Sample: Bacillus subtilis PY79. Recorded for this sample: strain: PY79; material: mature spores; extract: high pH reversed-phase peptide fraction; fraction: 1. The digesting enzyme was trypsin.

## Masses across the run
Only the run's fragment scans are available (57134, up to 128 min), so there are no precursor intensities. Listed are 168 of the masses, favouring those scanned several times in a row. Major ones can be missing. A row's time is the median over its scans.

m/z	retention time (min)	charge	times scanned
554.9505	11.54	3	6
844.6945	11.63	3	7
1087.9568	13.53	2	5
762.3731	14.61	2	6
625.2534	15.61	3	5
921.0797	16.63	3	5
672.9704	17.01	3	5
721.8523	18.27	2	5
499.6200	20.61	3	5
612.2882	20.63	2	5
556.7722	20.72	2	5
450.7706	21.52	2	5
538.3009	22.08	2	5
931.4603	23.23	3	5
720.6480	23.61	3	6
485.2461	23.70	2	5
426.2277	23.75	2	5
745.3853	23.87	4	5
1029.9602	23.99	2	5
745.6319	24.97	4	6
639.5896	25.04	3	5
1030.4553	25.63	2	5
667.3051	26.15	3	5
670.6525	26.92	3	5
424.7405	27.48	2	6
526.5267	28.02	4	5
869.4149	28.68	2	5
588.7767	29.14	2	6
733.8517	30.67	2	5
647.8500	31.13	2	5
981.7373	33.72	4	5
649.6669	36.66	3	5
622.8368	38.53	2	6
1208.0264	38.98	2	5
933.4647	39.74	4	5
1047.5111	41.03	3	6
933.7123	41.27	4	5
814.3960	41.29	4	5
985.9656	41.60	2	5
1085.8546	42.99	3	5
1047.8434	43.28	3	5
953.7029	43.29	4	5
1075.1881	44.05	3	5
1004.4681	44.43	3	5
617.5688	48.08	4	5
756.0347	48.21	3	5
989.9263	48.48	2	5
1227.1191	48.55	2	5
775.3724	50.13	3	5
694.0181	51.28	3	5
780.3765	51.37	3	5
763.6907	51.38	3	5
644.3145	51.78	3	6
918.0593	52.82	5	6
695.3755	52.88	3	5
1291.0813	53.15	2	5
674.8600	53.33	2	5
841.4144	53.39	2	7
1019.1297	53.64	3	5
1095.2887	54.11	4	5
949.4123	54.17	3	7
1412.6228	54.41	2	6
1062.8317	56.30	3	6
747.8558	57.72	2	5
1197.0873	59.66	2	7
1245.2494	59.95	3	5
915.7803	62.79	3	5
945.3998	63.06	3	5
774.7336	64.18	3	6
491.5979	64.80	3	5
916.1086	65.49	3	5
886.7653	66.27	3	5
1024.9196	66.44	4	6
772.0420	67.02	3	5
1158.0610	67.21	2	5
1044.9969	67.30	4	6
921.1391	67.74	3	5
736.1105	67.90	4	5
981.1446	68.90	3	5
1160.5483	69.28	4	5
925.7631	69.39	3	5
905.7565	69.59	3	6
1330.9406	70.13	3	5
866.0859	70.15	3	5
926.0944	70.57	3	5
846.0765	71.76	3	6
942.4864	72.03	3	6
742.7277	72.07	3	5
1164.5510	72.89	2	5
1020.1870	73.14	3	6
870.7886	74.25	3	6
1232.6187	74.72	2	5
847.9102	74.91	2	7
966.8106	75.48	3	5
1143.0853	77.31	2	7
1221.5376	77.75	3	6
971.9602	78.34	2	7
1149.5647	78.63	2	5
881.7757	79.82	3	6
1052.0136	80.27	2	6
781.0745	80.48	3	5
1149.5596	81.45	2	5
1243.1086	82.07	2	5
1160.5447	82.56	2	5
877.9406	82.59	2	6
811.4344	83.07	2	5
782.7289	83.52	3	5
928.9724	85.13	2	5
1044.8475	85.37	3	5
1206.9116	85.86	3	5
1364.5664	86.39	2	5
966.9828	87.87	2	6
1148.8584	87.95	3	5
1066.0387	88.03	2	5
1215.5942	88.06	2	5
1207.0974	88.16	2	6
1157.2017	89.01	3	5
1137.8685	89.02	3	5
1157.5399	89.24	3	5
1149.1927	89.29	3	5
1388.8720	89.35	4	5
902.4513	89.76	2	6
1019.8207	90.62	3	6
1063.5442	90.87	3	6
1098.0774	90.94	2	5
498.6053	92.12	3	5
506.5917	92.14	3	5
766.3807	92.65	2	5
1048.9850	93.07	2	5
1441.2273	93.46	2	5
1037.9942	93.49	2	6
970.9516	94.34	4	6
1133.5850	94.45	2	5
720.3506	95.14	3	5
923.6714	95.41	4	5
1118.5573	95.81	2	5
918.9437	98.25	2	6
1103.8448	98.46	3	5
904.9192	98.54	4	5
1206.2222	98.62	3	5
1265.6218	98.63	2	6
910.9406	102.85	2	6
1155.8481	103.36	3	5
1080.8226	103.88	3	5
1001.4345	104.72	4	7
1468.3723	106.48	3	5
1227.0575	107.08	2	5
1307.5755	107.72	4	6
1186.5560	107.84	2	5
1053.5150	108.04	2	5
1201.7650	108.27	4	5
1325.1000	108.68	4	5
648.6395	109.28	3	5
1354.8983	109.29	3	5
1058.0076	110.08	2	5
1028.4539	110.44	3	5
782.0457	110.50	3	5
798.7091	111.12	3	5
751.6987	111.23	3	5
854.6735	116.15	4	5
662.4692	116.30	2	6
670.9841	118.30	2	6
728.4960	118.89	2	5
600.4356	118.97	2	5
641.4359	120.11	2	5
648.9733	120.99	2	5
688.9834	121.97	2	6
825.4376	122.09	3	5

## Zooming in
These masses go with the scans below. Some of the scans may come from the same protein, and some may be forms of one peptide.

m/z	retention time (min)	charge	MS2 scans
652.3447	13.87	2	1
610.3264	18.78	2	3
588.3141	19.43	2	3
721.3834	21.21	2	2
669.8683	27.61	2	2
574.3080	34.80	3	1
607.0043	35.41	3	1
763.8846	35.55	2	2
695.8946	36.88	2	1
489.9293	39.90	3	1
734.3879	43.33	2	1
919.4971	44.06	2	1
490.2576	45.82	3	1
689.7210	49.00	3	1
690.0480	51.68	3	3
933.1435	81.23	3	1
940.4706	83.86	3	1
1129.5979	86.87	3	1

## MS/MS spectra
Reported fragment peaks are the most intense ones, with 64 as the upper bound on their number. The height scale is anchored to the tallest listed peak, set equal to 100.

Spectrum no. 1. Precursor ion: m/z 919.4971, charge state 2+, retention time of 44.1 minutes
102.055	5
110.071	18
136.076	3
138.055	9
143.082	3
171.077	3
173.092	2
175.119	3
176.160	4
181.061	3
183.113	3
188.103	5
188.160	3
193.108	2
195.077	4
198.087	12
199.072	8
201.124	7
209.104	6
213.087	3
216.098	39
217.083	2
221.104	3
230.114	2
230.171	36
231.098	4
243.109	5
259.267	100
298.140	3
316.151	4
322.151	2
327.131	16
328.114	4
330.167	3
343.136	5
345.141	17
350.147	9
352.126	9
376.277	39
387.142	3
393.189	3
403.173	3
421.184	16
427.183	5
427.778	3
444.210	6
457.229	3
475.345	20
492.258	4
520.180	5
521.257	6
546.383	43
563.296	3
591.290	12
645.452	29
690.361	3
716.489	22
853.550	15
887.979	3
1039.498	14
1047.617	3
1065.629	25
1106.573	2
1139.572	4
Matched peaks: {"376.277": "y_1", "475.345": "y_2", "546.383": "y_3", "645.452": "y_4", "716.489": "y_5", "853.550": "y_6", "1065.629": "y_8", "216.098": "b_2", "345.141": "b_3", "444.210": "b_4", "1047.617": "y_8-H2O", "198.087": "b_2-H2O", "199.072": "b_2-NH3", "327.131": "b_3-H2O", "328.114": "b_3-NH3", "427.183": "b_4-NH3", "188.103": "a_2", "183.113": "int(VT-H2O)", "201.124": "int(VT)", "209.104": "int(HA)", "213.087": "int(PD)", "217.083": "int(TD)", "231.098": "int(TE)", "298.140": "int(VTD-H2O)", "316.151": "int(VTD)", "330.167": "int(TEV)", "350.147": "int(PDH)", "421.184": "int(PDHA)", "591.290": "int(PDHAVA)", "102.055": "E immonium", "110.071": "H immonium", "230.171": "intact tag"}
Peptide: NTEVTDIPDHAVAVK(+229.16), probability 0.99
From: Acetate kinase (ackA, P37877)

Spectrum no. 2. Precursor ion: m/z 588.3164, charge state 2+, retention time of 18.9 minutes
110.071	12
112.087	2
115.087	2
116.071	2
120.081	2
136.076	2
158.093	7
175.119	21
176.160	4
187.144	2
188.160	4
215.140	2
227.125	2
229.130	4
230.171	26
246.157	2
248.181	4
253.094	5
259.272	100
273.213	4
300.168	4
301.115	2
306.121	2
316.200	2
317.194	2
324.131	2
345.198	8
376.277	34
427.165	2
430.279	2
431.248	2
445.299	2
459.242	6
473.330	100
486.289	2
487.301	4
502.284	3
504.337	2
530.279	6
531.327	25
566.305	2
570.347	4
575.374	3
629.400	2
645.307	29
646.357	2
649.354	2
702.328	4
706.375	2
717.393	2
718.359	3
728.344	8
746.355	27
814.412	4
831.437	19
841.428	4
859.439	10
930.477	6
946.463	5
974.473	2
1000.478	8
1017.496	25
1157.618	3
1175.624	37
Matched peaks: {"175.119": "y_1", "246.157": "y_2", "317.194": "y_3", "430.279": "y_4", "531.327": "y_5", "646.357": "y_6", "717.393": "y_7", "831.437": "y_8", "345.198": "b_1", "459.242": "b_2", "530.279": "b_3", "645.307": "b_4", "746.355": "b_5", "859.439": "b_6", "930.477": "b_7", "158.093": "y_1-NH3", "229.130": "y_2-NH3", "300.168": "y_3-NH3", "814.412": "y_8-NH3", "728.344": "b_5-H2O", "841.428": "b_6-H2O", "431.248": "a_2", "502.284": "a_3", "718.359": "a_5", "1175.624": "p", "301.115": "int(NAD)", "112.087": "R-NH3 immonium", "230.171": "intact tag"}
Peptide: (+229.16)-DNADTLAAR, probability 0.99
From: Sporulation-specific N-acetylmuramoyl-L-alanine amidase (cwlC, Q06320)

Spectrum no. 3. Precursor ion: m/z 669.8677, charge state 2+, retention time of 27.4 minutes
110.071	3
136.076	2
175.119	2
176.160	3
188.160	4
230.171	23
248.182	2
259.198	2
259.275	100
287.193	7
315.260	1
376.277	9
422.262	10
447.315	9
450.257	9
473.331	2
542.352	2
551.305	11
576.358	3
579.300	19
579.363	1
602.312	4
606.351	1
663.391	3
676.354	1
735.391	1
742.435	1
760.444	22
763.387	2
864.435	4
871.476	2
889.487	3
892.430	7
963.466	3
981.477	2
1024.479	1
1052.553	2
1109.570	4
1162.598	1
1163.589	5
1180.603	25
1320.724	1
Matched peaks: {"376.277": "y_1", "447.315": "y_2", "576.358": "y_3", "663.391": "y_4", "760.444": "y_5", "889.487": "y_6", "1052.553": "y_7", "287.193": "b_1", "450.257": "b_2", "579.300": "b_3", "676.354": "b_4", "763.387": "b_5", "892.430": "b_6", "963.466": "b_7", "742.435": "y_5-H2O", "871.476": "y_6-H2O", "259.198": "a_1", "422.262": "a_2", "551.305": "a_3", "735.391": "a_5", "864.435": "a_6", "136.076": "Y immonium", "230.171": "intact tag"}
Peptide: (+229.16)-GYEPSEAK(+229.16), probability 0.99
From: 5-methyltetrahydropteroyltriglutamate--homocysteine methyltransferase (metE, P80877)

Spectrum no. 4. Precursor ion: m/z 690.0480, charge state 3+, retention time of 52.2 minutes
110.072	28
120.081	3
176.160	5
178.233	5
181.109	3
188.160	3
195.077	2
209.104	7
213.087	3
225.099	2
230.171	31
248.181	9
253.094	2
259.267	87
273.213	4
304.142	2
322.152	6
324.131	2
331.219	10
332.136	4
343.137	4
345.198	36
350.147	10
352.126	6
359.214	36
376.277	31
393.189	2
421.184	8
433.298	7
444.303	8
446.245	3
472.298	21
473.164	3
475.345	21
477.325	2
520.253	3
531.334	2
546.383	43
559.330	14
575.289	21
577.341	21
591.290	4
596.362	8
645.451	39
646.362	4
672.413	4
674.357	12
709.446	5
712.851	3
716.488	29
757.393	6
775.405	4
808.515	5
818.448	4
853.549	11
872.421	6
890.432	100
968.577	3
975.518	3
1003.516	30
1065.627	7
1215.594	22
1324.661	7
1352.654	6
Compared with scan 1, this peptide measures about 230.14 Da heavier. Recurring here: scan 1's y_1, y_2, y_3, y_4, y_5, y_6 and y_8. Moved by the same mass: that scan's b_2 to 446.245, b_3 to 575.289, b_4 to 674.357.
Matched peaks: {"376.277": "y_1", "475.345": "y_2", "546.383": "y_3", "645.451": "y_4", "716.488": "y_5", "853.549": "y_6", "968.577": "y_7", "1065.627": "y_8", "345.198": "b_1", "446.245": "b_2", "575.289": "b_3", "674.357": "b_4", "775.405": "b_5", "890.432": "b_6", "1003.516": "b_7", "1215.594": "b_9", "1352.654": "b_10", "757.393": "b_5-H2O", "872.421": "b_6-H2O", "646.362": "a_4", "975.518": "a_7", "1324.661": "a_10", "181.109": "int(HA-CO)", "209.104": "int(HA)", "213.087": "int(PD)", "225.099": "int(DH-CO)", "253.094": "int(DH)", "324.131": "int(DHA)", "350.147": "int(PDH)", "421.184": "int(PDHA)", "520.253": "int(PDHAV)", "591.290": "int(PDHAVA)", "110.072": "H immonium", "230.171": "intact tag"}
Peptide: (+229.16)-N(+0.98)TEVTDIPDHAVAVK(+229.16), probability 0.99
From: Acetate kinase (ackA, P37877)

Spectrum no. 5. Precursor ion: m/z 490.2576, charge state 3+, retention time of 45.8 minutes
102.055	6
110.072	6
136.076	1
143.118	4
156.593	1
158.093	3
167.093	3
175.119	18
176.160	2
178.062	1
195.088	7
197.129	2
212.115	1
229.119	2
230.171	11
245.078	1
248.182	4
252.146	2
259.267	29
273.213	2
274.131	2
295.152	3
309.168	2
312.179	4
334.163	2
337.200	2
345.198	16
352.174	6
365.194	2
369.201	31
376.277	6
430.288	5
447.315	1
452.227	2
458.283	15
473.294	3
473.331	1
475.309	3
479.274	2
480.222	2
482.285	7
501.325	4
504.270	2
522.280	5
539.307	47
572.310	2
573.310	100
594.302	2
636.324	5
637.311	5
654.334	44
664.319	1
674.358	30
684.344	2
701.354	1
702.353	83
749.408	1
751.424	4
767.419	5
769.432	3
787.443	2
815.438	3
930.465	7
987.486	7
Matched peaks: {"175.119": "y_1", "312.179": "y_2", "156.593": "y_2^2", "369.201": "y_3", "482.285": "y_4", "539.307": "y_5", "654.334": "y_6", "767.419": "y_7", "345.198": "b_1", "458.283": "b_2", "573.310": "b_3", "702.353": "b_4", "815.438": "b_5", "930.465": "b_6", "987.486": "b_7", "158.093": "y_1-NH3", "295.152": "y_2-NH3", "352.174": "y_3-NH3", "522.280": "y_5-NH3", "636.324": "y_6-H2O", "637.311": "y_6-NH3", "749.408": "y_7-H2O", "684.344": "b_4-H2O", "430.288": "a_2", "674.358": "a_4", "787.443": "a_5", "167.093": "int(GH-CO)", "195.088": "int(GH)", "229.119": "int(LN(+0.98))", "245.078": "int(N(+0.98)E)", "365.194": "int(GIGH)", "102.055": "E immonium", "110.072": "H immonium", "230.171": "intact tag"}
Peptide: (+229.16)-DLN(+0.98)EIDGIGHR, probability 0.99
From: Acetate kinase (ackA, P37877)

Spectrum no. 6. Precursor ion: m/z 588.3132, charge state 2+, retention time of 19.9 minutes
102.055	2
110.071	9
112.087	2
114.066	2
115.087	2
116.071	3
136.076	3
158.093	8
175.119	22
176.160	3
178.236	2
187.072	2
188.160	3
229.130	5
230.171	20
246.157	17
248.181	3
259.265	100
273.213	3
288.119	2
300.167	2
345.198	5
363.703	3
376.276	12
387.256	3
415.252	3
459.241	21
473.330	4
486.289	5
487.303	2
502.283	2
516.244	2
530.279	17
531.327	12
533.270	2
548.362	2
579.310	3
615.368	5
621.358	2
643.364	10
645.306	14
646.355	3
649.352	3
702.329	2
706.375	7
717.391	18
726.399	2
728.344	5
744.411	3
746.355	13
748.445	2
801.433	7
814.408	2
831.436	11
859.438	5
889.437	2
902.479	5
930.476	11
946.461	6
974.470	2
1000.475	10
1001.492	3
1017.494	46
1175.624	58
Same precursor as scan 2. Recurring here: that scan's b_6, b_7, y_1, y_2, y_5, y_6, y_7 and y_8.
Matched peaks: {"175.119": "y_1", "246.157": "y_2", "531.327": "y_5", "646.355": "y_6", "717.391": "y_7", "831.436": "y_8", "345.198": "b_1", "459.241": "b_2", "530.279": "b_3", "645.306": "b_4", "746.355": "b_5", "859.438": "b_6", "930.476": "b_7", "158.093": "y_1-NH3", "229.130": "y_2-NH3", "300.167": "y_3-NH3", "814.408": "y_8-NH3", "728.344": "b_5-H2O", "502.283": "a_3", "902.479": "a_7", "579.310": "p-H2O^2", "1175.624": "p", "288.119": "int(ADT)", "112.087": "R-NH3 immonium", "230.171": "intact tag"}
Peptide: (+229.16)-DNADTLAAR, probability 0.90
From: Sporulation-specific N-acetylmuramoyl-L-alanine amidase (cwlC, Q06320)

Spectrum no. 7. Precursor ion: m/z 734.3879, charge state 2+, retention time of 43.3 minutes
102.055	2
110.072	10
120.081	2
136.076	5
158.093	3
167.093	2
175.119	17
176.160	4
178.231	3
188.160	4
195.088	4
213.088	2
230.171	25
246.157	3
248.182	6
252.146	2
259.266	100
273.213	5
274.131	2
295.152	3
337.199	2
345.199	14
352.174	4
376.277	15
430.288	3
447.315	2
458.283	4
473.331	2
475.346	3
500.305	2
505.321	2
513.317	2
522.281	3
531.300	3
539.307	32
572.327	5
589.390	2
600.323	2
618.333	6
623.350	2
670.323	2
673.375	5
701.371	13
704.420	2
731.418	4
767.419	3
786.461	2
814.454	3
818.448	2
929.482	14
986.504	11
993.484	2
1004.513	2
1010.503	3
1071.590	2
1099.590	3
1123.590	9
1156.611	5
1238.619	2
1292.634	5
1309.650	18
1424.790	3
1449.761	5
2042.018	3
Against scan 5, the neutral mass is about 0.99 Da lighter. Recurring here: scan 5's b_1, b_2, y_1, y_5 and y_7. Shifted by that mass: that scan's b_3 to 572.327, b_4 to 701.371, b_5 to 814.454, b_6 to 929.482, b_7 to 986.504.
Matched peaks: {"175.119": "y_1", "539.307": "y_5", "767.419": "y_7", "1010.503": "y_9", "1123.590": "y_10", "345.199": "b_1", "458.283": "b_2", "572.327": "b_3", "701.371": "b_4", "814.454": "b_5", "929.482": "b_6", "986.504": "b_7", "1099.590": "b_8", "1156.611": "b_9", "158.093": "y_1-NH3", "295.152": "y_2-NH3", "352.174": "y_3-NH3", "522.281": "y_5-NH3", "993.484": "y_9-NH3", "430.288": "a_2", "673.375": "a_4", "786.461": "a_5", "1071.590": "a_8", "102.055": "E immonium", "110.072": "H immonium", "230.171": "intact tag"}
Peptide: (+229.16)-DLNEIDGIGHR, probability 0.99
From: Acetate kinase (ackA, P37877)

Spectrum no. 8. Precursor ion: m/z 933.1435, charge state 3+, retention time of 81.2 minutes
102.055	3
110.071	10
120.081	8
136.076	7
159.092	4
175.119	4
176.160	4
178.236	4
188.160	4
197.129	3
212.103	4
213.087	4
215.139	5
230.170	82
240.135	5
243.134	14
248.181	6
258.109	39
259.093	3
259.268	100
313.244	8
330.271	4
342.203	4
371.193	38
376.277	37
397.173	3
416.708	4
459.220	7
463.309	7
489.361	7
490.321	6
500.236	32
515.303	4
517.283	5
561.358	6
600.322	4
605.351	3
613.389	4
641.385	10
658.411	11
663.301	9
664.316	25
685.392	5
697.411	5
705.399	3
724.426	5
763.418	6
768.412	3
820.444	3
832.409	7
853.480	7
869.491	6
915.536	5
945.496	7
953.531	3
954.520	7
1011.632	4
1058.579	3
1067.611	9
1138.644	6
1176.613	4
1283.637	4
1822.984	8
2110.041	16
Matched peaks: {"376.277": "y_1", "490.321": "y_2", "561.358": "y_3", "763.418": "y_5", "1176.613": "y_20^2", "517.283": "b_3", "664.316": "b_4", "832.409": "b_6", "945.496": "b_7", "1058.579": "b_8", "600.322": "b_4-CH4SO", "768.412": "b_6-CH4SO", "102.055": "E immonium", "120.081": "F immonium", "230.170": "intact tag"}
Peptide: (+229.16)-ESAM(+15.99)PALLTENGFIDTVSDANK(+229.16), probability 0.90
From: Sporulation-specific N-acetylmuramoyl-L-alanine amidase (cwlC, Q06320)

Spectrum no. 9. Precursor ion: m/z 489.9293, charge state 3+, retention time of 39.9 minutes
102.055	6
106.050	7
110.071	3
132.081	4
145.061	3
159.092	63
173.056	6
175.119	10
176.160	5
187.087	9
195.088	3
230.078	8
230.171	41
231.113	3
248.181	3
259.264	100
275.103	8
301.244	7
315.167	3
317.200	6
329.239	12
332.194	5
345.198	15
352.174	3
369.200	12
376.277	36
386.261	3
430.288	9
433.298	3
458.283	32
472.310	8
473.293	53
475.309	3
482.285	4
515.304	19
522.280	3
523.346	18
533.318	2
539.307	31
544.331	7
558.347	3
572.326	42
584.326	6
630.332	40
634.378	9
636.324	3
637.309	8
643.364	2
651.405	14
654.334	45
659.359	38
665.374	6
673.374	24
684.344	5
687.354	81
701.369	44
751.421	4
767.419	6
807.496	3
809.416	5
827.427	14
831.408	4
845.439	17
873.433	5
The same neutral mass as scan 7, at another charge, but 3 min earlier. Recurring here: that scan's b_1, b_2, b_3, b_4, y_1, y_5 and y_7.
Matched peaks: {"175.119": "y_1", "369.200": "y_3", "482.285": "y_4", "539.307": "y_5", "654.334": "y_6", "767.419": "y_7", "345.198": "b_1", "458.283": "b_2", "572.326": "b_3", "701.369": "b_4", "352.174": "y_3-NH3", "522.280": "y_5-NH3", "636.324": "y_6-H2O", "637.309": "y_6-NH3", "684.344": "b_4-NH3", "317.200": "a_1", "430.288": "a_2", "544.331": "a_3", "673.374": "a_4", "102.055": "E immonium", "110.071": "H immonium", "230.171": "intact tag"}
Peptide: (+229.16)-DLNEIDGIGHR, probability 0.99
From: Acetate kinase (ackA, P37877)

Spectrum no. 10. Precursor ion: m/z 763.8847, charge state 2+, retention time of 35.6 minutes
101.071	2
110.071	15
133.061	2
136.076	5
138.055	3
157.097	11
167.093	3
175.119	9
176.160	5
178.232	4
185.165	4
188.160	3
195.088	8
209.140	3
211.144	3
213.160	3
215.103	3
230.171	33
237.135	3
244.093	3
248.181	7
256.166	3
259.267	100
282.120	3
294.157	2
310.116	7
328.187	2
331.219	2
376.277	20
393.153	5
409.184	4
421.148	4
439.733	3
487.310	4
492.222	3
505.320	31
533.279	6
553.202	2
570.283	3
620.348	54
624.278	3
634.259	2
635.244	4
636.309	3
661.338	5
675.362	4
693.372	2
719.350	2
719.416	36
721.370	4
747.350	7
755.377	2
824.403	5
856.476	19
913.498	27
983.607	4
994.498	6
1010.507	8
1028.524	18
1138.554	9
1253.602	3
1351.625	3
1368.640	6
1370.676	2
Matched peaks: {"175.119": "y_1", "994.498": "y_8", "331.219": "b_1", "533.279": "b_3", "661.338": "b_4", "824.403": "b_5", "1010.507": "b_7", "755.377": "p-NH3^2", "101.071": "Q immonium", "136.076": "Y immonium", "230.171": "intact tag"}
Peptide: (+229.16)-TSDQYVSLNDR, probability 0.90
From: Sporulation-specific N-acetylmuramoyl-L-alanine amidase (cwlC, Q06320)

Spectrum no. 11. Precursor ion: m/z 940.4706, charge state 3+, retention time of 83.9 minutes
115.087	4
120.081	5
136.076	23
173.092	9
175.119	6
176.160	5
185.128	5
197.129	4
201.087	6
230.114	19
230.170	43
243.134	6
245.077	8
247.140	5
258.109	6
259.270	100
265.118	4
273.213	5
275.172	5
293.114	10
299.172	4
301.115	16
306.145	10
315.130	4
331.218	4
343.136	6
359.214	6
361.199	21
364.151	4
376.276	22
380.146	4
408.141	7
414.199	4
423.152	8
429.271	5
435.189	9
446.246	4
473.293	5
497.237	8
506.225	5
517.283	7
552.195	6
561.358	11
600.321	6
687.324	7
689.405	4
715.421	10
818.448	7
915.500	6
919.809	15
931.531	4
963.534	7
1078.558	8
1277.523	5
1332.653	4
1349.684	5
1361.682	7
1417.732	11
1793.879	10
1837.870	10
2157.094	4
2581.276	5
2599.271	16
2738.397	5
Matched peaks: {"376.276": "y_1", "561.358": "y_3", "963.534": "y_7", "1078.558": "y_18^2", "359.214": "b_1", "446.246": "b_2", "517.283": "b_3", "473.293": "y_2-NH3", "600.321": "b_4-CH4SO", "331.218": "a_1", "120.081": "F immonium", "230.170": "intact tag"}
Peptide: (+229.16)-ESAM(+15.99)PALLTENGFIDTVSDANK(+229.16), carrying a sodium ion in place of a proton (+21.982 Da) at an undetermined site, probability 0.40; alternatively something unlisted, probability 0.60
From: Sporulation-specific N-acetylmuramoyl-L-alanine amidase (cwlC, Q06320), if the peptide is right

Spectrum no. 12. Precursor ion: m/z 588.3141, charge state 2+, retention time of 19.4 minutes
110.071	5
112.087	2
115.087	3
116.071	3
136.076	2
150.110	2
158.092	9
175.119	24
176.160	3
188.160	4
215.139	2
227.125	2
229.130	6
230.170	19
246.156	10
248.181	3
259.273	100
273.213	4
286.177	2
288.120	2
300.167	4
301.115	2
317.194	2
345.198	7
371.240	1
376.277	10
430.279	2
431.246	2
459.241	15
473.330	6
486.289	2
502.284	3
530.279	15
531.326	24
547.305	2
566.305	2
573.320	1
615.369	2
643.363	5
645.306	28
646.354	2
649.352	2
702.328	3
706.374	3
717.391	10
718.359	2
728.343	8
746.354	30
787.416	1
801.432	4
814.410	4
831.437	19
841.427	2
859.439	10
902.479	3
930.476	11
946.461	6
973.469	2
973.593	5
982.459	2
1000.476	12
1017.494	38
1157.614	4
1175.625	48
Same precursor as scan 6. Recurring here: scan 6's b_6, b_7, y_1, y_2, y_5, y_6, y_7 and y_8.
Matched peaks: {"175.119": "y_1", "246.156": "y_2", "317.194": "y_3", "430.279": "y_4", "531.326": "y_5", "646.354": "y_6", "717.391": "y_7", "831.437": "y_8", "345.198": "b_1", "459.241": "b_2", "530.279": "b_3", "645.306": "b_4", "746.354": "b_5", "859.439": "b_6", "930.476": "b_7", "158.092": "y_1-NH3", "229.130": "y_2-NH3", "300.167": "y_3-NH3", "814.410": "y_8-NH3", "728.343": "b_5-H2O", "841.427": "b_6-H2O", "431.246": "a_2", "502.284": "a_3", "718.359": "a_5", "902.479": "a_7", "1175.625": "p", "215.139": "int(TL)", "286.177": "int(TLA)", "288.120": "int(ADT)", "301.115": "int(NAD)", "112.087": "R-NH3 immonium", "230.170": "intact tag"}
Peptide: (+229.16)-DNADTLAAR, probability 0.99
From: Sporulation-specific N-acetylmuramoyl-L-alanine amidase (cwlC, Q06320)

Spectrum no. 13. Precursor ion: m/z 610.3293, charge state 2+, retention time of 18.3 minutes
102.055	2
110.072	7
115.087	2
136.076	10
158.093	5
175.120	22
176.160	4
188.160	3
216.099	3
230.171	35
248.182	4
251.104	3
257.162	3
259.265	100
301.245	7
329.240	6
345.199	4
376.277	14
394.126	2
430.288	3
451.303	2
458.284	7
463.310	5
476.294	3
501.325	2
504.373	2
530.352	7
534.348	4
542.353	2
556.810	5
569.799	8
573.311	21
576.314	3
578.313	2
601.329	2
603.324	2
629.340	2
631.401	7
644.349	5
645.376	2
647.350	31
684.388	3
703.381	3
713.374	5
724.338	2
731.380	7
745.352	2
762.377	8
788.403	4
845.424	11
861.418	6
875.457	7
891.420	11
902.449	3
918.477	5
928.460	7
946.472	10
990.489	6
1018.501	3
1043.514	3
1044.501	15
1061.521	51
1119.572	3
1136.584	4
Matched peaks: {"175.120": "y_1", "576.314": "y_6", "647.350": "y_7", "762.377": "y_8", "891.420": "y_9", "329.240": "b_1", "458.284": "b_2", "573.311": "b_3", "644.349": "b_4", "731.380": "b_5", "788.403": "b_6", "845.424": "b_7", "946.472": "b_8", "158.093": "y_1-NH3", "257.162": "y_2-NH3", "629.340": "y_7-H2O", "745.352": "y_8-NH3", "713.374": "b_5-H2O", "928.460": "b_8-H2O", "301.245": "a_1", "430.288": "a_2", "703.381": "a_5", "918.477": "a_8", "601.329": "p-H2O^2", "216.099": "int(ASG)", "102.055": "E immonium", "230.171": "intact tag"}
Peptide: (+229.16)-VEN(+0.98)ASGGTVR, probability 0.99
From: Nucleotide-binding protein BSU11020 (yitK, O06746)

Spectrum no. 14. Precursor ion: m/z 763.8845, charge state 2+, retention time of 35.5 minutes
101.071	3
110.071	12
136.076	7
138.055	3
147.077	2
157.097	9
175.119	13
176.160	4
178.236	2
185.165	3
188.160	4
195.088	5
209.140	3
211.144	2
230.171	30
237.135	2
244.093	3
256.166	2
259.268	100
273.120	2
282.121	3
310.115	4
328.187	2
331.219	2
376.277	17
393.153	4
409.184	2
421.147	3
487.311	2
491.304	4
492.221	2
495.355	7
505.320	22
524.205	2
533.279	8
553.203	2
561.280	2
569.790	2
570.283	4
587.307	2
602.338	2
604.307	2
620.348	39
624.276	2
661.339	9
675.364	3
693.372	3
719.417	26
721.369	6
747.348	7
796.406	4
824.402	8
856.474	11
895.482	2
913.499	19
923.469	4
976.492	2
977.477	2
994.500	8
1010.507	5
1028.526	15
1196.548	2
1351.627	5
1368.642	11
The same precursor as scan 10 and at about the same time. Recurring here: scan 10's b_1, b_3, b_4, b_5, b_7, y_1 and y_8.
Matched peaks: {"175.119": "y_1", "604.307": "y_5", "994.500": "y_8", "1196.548": "y_10", "331.219": "b_1", "533.279": "b_3", "661.339": "b_4", "824.402": "b_5", "923.469": "b_6", "1010.507": "b_7", "273.120": "y_2-NH3", "976.492": "y_8-H2O", "977.477": "y_8-NH3", "796.406": "a_5", "101.071": "Q immonium", "136.076": "Y immonium", "230.171": "intact tag"}
Peptide: (+229.16)-TSDQYVSLNDR, probability 0.90
From: Sporulation-specific N-acetylmuramoyl-L-alanine amidase (cwlC, Q06320)

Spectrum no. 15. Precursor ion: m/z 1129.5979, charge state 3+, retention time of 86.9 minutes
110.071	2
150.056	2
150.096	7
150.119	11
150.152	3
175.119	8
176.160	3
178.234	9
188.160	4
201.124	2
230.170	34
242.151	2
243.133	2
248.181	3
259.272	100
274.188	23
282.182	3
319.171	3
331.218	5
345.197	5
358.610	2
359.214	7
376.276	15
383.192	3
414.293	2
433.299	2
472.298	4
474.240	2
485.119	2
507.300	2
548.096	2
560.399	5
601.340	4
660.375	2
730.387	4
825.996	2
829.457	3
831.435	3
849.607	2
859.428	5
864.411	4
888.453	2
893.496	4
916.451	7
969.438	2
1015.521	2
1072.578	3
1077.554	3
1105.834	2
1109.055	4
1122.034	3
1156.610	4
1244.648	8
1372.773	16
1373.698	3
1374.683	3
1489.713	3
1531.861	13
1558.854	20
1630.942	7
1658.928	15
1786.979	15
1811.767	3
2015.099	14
Matched peaks: {"175.119": "y_1", "274.188": "y_2", "864.411": "y_8", "1244.648": "y_12", "1373.698": "y_13", "359.214": "b_1", "472.298": "b_2", "601.340": "b_3", "730.387": "b_4", "859.428": "b_5", "916.451": "b_6", "1015.521": "b_7", "1372.773": "b_8", "1558.854": "b_9", "829.457": "b_10^2", "893.496": "b_11^2", "331.218": "a_1", "831.435": "a_5", "888.453": "a_6", "282.182": "int(PAL)", "230.170": "intact tag"}
Peptide: (+229.16)-ELEEEGVK(+229.16)WVQIDEPALVTASSEDVR, probability 0.99
From: 5-methyltetrahydropteroyltriglutamate--homocysteine methyltransferase (metE, P80877)

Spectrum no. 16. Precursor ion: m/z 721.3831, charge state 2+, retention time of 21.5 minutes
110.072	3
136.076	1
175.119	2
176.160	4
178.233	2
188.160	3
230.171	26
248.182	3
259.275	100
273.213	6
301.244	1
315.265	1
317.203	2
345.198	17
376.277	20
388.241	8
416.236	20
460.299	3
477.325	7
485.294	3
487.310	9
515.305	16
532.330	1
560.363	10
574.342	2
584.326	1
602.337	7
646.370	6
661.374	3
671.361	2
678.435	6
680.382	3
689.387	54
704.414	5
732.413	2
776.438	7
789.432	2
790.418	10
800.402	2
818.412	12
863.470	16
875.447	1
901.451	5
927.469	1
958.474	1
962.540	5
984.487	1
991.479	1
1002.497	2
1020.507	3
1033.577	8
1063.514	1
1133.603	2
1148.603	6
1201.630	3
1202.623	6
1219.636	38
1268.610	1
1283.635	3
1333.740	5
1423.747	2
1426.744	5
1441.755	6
Matched peaks: {"376.277": "y_1", "477.325": "y_2", "927.469": "y_6", "345.198": "b_1", "416.236": "b_2", "515.305": "b_3", "602.337": "b_4", "818.412": "b_6", "460.299": "y_2-NH3", "560.363": "y_3-CH4SO", "776.438": "y_5-CH4SO", "863.470": "y_6-CH4SO", "962.540": "y_7-CH4SO", "1033.577": "y_8-CH4SO", "584.326": "b_4-H2O", "671.361": "b_5-H2O", "800.402": "b_6-H2O", "901.451": "b_7-CH4SO", "1002.497": "b_8-CH4SO", "317.203": "a_1", "388.241": "a_2", "487.310": "a_3", "574.342": "a_4", "790.418": "a_6", "689.387": "p-CH4SO^2", "230.171": "intact tag"}
Peptide: (+229.16)-DAVSSEM(+15.99)TK(+229.16), probability 0.99
From: 5-methyltetrahydropteroyltriglutamate--homocysteine methyltransferase (metE, P80877)

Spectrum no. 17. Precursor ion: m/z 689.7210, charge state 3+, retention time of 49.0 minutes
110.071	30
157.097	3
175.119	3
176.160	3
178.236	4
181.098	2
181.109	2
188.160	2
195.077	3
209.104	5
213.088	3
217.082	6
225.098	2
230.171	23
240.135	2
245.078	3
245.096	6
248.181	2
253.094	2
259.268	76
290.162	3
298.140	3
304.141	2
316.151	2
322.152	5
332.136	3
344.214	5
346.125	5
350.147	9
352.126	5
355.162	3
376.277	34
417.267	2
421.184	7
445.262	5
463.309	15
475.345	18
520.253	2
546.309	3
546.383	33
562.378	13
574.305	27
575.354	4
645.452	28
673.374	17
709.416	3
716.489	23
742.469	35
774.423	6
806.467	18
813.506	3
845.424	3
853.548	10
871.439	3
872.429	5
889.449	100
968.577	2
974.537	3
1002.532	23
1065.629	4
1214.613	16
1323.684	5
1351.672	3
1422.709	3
Relative to scan 1, the neutral mass is about 229.16 Da heavier. Recurring here: scan 1's y_1, y_2, y_3, y_4, y_5, y_6 and y_8. Shifted by that mass: that scan's b_2 to 445.262, b_3 to 574.305, b_4 to 673.374.
Matched peaks: {"376.277": "y_1", "475.345": "y_2", "546.383": "y_3", "645.452": "y_4", "716.489": "y_5", "853.548": "y_6", "968.577": "y_7", "1065.629": "y_8", "344.214": "b_1", "445.262": "b_2", "574.305": "b_3", "673.374": "b_4", "774.423": "b_5", "889.449": "b_6", "1002.532": "b_7", "1214.613": "b_9", "1351.672": "b_10", "1422.709": "b_11", "871.439": "b_6-H2O", "872.429": "b_6-NH3", "417.267": "a_2", "546.309": "a_3", "974.537": "a_7", "1323.684": "a_10", "181.109": "int(HA-CO)", "209.104": "int(HA)", "213.088": "int(PD)", "217.082": "int(TD)", "225.098": "int(DH-CO)", "253.094": "int(DH)", "298.140": "int(VTD-H2O)", "316.151": "int(VTD)", "350.147": "int(PDH)", "421.184": "int(PDHA)", "520.253": "int(PDHAV)", "110.071": "H immonium", "230.171": "intact tag"}
Peptide: (+229.16)-NTEVTDIPDHAVAVK(+229.16), probability 0.99
From: Acetate kinase (ackA, P37877)

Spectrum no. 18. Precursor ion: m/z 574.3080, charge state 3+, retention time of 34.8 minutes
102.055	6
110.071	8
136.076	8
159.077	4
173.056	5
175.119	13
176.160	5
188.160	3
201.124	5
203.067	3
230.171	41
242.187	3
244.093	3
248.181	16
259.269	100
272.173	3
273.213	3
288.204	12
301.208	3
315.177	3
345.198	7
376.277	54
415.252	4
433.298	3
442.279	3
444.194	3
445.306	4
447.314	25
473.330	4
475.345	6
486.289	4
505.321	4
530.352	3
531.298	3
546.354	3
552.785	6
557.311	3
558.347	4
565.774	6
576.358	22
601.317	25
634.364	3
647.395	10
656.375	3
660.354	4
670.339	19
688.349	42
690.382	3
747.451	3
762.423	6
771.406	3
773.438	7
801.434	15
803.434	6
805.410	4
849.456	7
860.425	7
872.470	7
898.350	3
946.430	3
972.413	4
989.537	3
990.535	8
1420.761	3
Matched peaks: {"376.277": "y_1", "447.314": "y_2", "576.358": "y_3", "647.395": "y_4", "762.423": "y_5", "849.456": "y_6", "301.208": "b_1", "415.252": "b_2", "486.289": "b_3", "601.317": "b_4", "688.349": "b_5", "801.434": "b_6", "872.470": "b_7", "558.347": "y_3-H2O", "670.339": "b_5-H2O", "273.213": "a_1", "660.354": "a_5", "773.438": "a_6", "159.077": "int(AS)", "201.124": "int(SL)", "203.067": "int(DS)", "102.055": "E immonium", "230.171": "intact tag"}
Peptide: (+229.16)-ANADSLASN(+0.98)AEAK(+229.16), probability 0.99
From: Sporulation-specific N-acetylmuramoyl-L-alanine amidase (cwlC, Q06320)

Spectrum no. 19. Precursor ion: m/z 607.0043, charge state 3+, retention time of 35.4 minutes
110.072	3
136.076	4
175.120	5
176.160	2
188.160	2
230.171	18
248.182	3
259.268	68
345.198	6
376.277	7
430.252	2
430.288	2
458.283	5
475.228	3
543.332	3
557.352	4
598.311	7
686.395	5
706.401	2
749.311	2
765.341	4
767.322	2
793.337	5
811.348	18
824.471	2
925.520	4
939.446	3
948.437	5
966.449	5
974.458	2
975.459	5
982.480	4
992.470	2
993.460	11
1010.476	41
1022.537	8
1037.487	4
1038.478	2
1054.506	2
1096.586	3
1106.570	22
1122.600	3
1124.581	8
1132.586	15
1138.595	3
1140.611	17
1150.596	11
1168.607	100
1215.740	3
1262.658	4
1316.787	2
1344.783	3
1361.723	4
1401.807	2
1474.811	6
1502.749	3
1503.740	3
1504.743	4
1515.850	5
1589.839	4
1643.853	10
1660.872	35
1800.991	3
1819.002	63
Matched peaks: {"175.120": "y_1", "475.228": "y_4", "1262.658": "y_9", "1361.723": "y_10", "1474.811": "y_11", "345.198": "b_1", "458.283": "b_2", "557.352": "b_3", "686.395": "b_4", "1215.740": "b_7", "1344.783": "b_8", "1401.807": "b_9", "1515.850": "b_10", "430.288": "a_2", "1316.787": "a_8", "1819.002": "p", "230.171": "intact tag"}
Peptide: (+229.16)-DIVEATK(+229.16)EGNER, probability 0.90
From: Acetate kinase (ackA, P37877)

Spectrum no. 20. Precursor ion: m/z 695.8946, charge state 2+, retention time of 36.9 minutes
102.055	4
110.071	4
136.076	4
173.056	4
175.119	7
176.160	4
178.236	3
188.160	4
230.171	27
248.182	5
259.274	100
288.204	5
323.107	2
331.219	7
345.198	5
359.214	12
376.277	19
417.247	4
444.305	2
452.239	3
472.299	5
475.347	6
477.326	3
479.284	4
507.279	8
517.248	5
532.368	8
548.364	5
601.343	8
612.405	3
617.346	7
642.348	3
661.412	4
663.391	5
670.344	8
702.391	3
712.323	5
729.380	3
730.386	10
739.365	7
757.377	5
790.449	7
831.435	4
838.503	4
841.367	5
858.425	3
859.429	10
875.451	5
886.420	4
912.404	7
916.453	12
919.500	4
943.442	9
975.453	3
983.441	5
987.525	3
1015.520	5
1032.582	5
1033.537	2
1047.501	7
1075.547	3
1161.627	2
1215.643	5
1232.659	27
Compared with scan 15, this peptide measures about 1996.00 Da lighter. The peaks in common include scan 15's b_1, b_2, b_3, b_4, b_5, b_6 and b_7.
Matched peaks: {"376.277": "y_1", "475.347": "y_2", "532.368": "y_3", "661.412": "y_4", "790.449": "y_5", "919.500": "y_6", "1032.582": "y_7", "359.214": "b_1", "472.299": "b_2", "601.343": "b_3", "730.386": "b_4", "859.429": "b_5", "916.453": "b_6", "1015.520": "b_7", "331.219": "a_1", "444.305": "a_2", "702.391": "a_4", "831.435": "a_5", "987.525": "a_7", "102.055": "E immonium", "230.171": "intact tag"}
Peptide: (+229.16)-ELEEEGVK(+229.16), probability 0.99
From: 5-methyltetrahydropteroyltriglutamate--homocysteine methyltransferase (metE, P80877)
Looks chimeric with: (+229.16)-GGYYSEGPAAEMEM(+15.99)GHR, charge 3, m/z 696.31; its peaks: y_1 175.119, b_3 507.279, b_4 670.344, b_5 757.377, b_6 886.420, b_7 943.442

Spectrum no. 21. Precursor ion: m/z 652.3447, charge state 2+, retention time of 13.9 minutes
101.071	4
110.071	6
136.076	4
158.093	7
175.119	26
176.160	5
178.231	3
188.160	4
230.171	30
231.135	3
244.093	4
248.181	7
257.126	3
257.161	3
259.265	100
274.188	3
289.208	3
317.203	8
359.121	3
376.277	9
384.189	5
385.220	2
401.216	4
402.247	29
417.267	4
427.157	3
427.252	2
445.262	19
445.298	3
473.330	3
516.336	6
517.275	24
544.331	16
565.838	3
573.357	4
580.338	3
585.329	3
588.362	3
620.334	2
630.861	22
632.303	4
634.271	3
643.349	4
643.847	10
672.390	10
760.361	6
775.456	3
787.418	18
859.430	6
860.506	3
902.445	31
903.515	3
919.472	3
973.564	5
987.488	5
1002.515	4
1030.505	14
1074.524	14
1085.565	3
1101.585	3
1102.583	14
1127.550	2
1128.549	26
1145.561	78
Matched peaks: {"175.119": "y_1", "274.188": "y_2", "402.247": "y_3", "517.275": "y_4", "632.303": "y_5", "760.361": "y_6", "859.430": "y_7", "987.488": "y_8", "317.203": "b_1", "445.262": "b_2", "544.331": "b_3", "672.390": "b_4", "787.418": "b_5", "902.445": "b_6", "1030.505": "b_7", "158.093": "y_1-NH3", "257.161": "y_2-NH3", "385.220": "y_3-NH3", "427.252": "b_2-H2O", "289.208": "a_1", "417.267": "a_2", "516.336": "a_3", "1002.515": "a_7", "359.121": "int(QDD)", "101.071": "Q immonium", "230.171": "intact tag"}
Peptide: (+229.16)-SQVQDDQVR, probability 0.99
From: Nucleotide-binding protein BSU11020 (yitK, O06746)

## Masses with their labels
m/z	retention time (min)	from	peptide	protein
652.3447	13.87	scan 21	(+229.16)-SQVQDDQVR	yitK
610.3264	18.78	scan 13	(+229.16)-VEN(+0.98)ASGGTVR	yitK
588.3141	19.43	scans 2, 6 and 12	(+229.16)-DNADTLAAR	cwlC
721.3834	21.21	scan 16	(+229.16)-DAVSSEM(+15.99)TK(+229.16)	metE
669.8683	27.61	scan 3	(+229.16)-GYEPSEAK(+229.16)	metE
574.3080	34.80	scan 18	(+229.16)-ANADSLASN(+0.98)AEAK(+229.16)	cwlC
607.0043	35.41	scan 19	(+229.16)-DIVEATK(+229.16)EGNER	ackA
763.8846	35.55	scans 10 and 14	(+229.16)-TSDQYVSLNDR	cwlC
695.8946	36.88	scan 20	(+229.16)-ELEEEGVK(+229.16)	metE
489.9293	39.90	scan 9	(+229.16)-DLNEIDGIGHR	ackA
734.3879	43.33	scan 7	(+229.16)-DLNEIDGIGHR	ackA
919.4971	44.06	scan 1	NTEVTDIPDHAVAVK(+229.16)	ackA
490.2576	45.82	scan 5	(+229.16)-DLN(+0.98)EIDGIGHR	ackA
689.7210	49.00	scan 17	(+229.16)-NTEVTDIPDHAVAVK(+229.16)	ackA
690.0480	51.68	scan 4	(+229.16)-N(+0.98)TEVTDIPDHAVAVK(+229.16)	ackA
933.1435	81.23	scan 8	(+229.16)-ESAM(+15.99)PALLTENGFIDTVSDANK(+229.16)	cwlC
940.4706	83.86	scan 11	(+229.16)-ESAM(+15.99)PALLTENGFIDTVSDANK(+229.16) with a sodium ion in place of a proton (+21.982 Da) (unlocalised) (only a guess)	cwlC, if the peptide is right
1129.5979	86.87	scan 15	(+229.16)-ELEEEGVK(+229.16)WVQIDEPALVTASSEDVR	metE

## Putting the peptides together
- Scans 1, 4, 5, 7, 9, 17 and 19: 3 peptides of Acetate kinase (ackA, P37877). These scans cover residues 51-65, 79-89 and 284-295 of its 395 residues.
- Scans 2, 6, 8, 10, 12, 14 and 18: 4 peptides of Sporulation-specific N-acetylmuramoyl-L-alanine amidase (cwlC, Q06320). These scans cover residues 53-63, 132-153, 197-209 and 233-241 of its 255 residues. Scan 11 may belong here too.
- Scans 3, 15, 16 and 20: 4 peptides of 5-methyltetrahydropteroyltriglutamate--homocysteine methyltransferase (metE, P80877). These scans cover residues 104-112, 169-176 and 192-217 of its 762 residues.
- Scans 13 and 21: 2 peptides of Nucleotide-binding protein BSU11020 (yitK, O06746). These scans cover residues 85-94 and 124-132 of its 163 residues.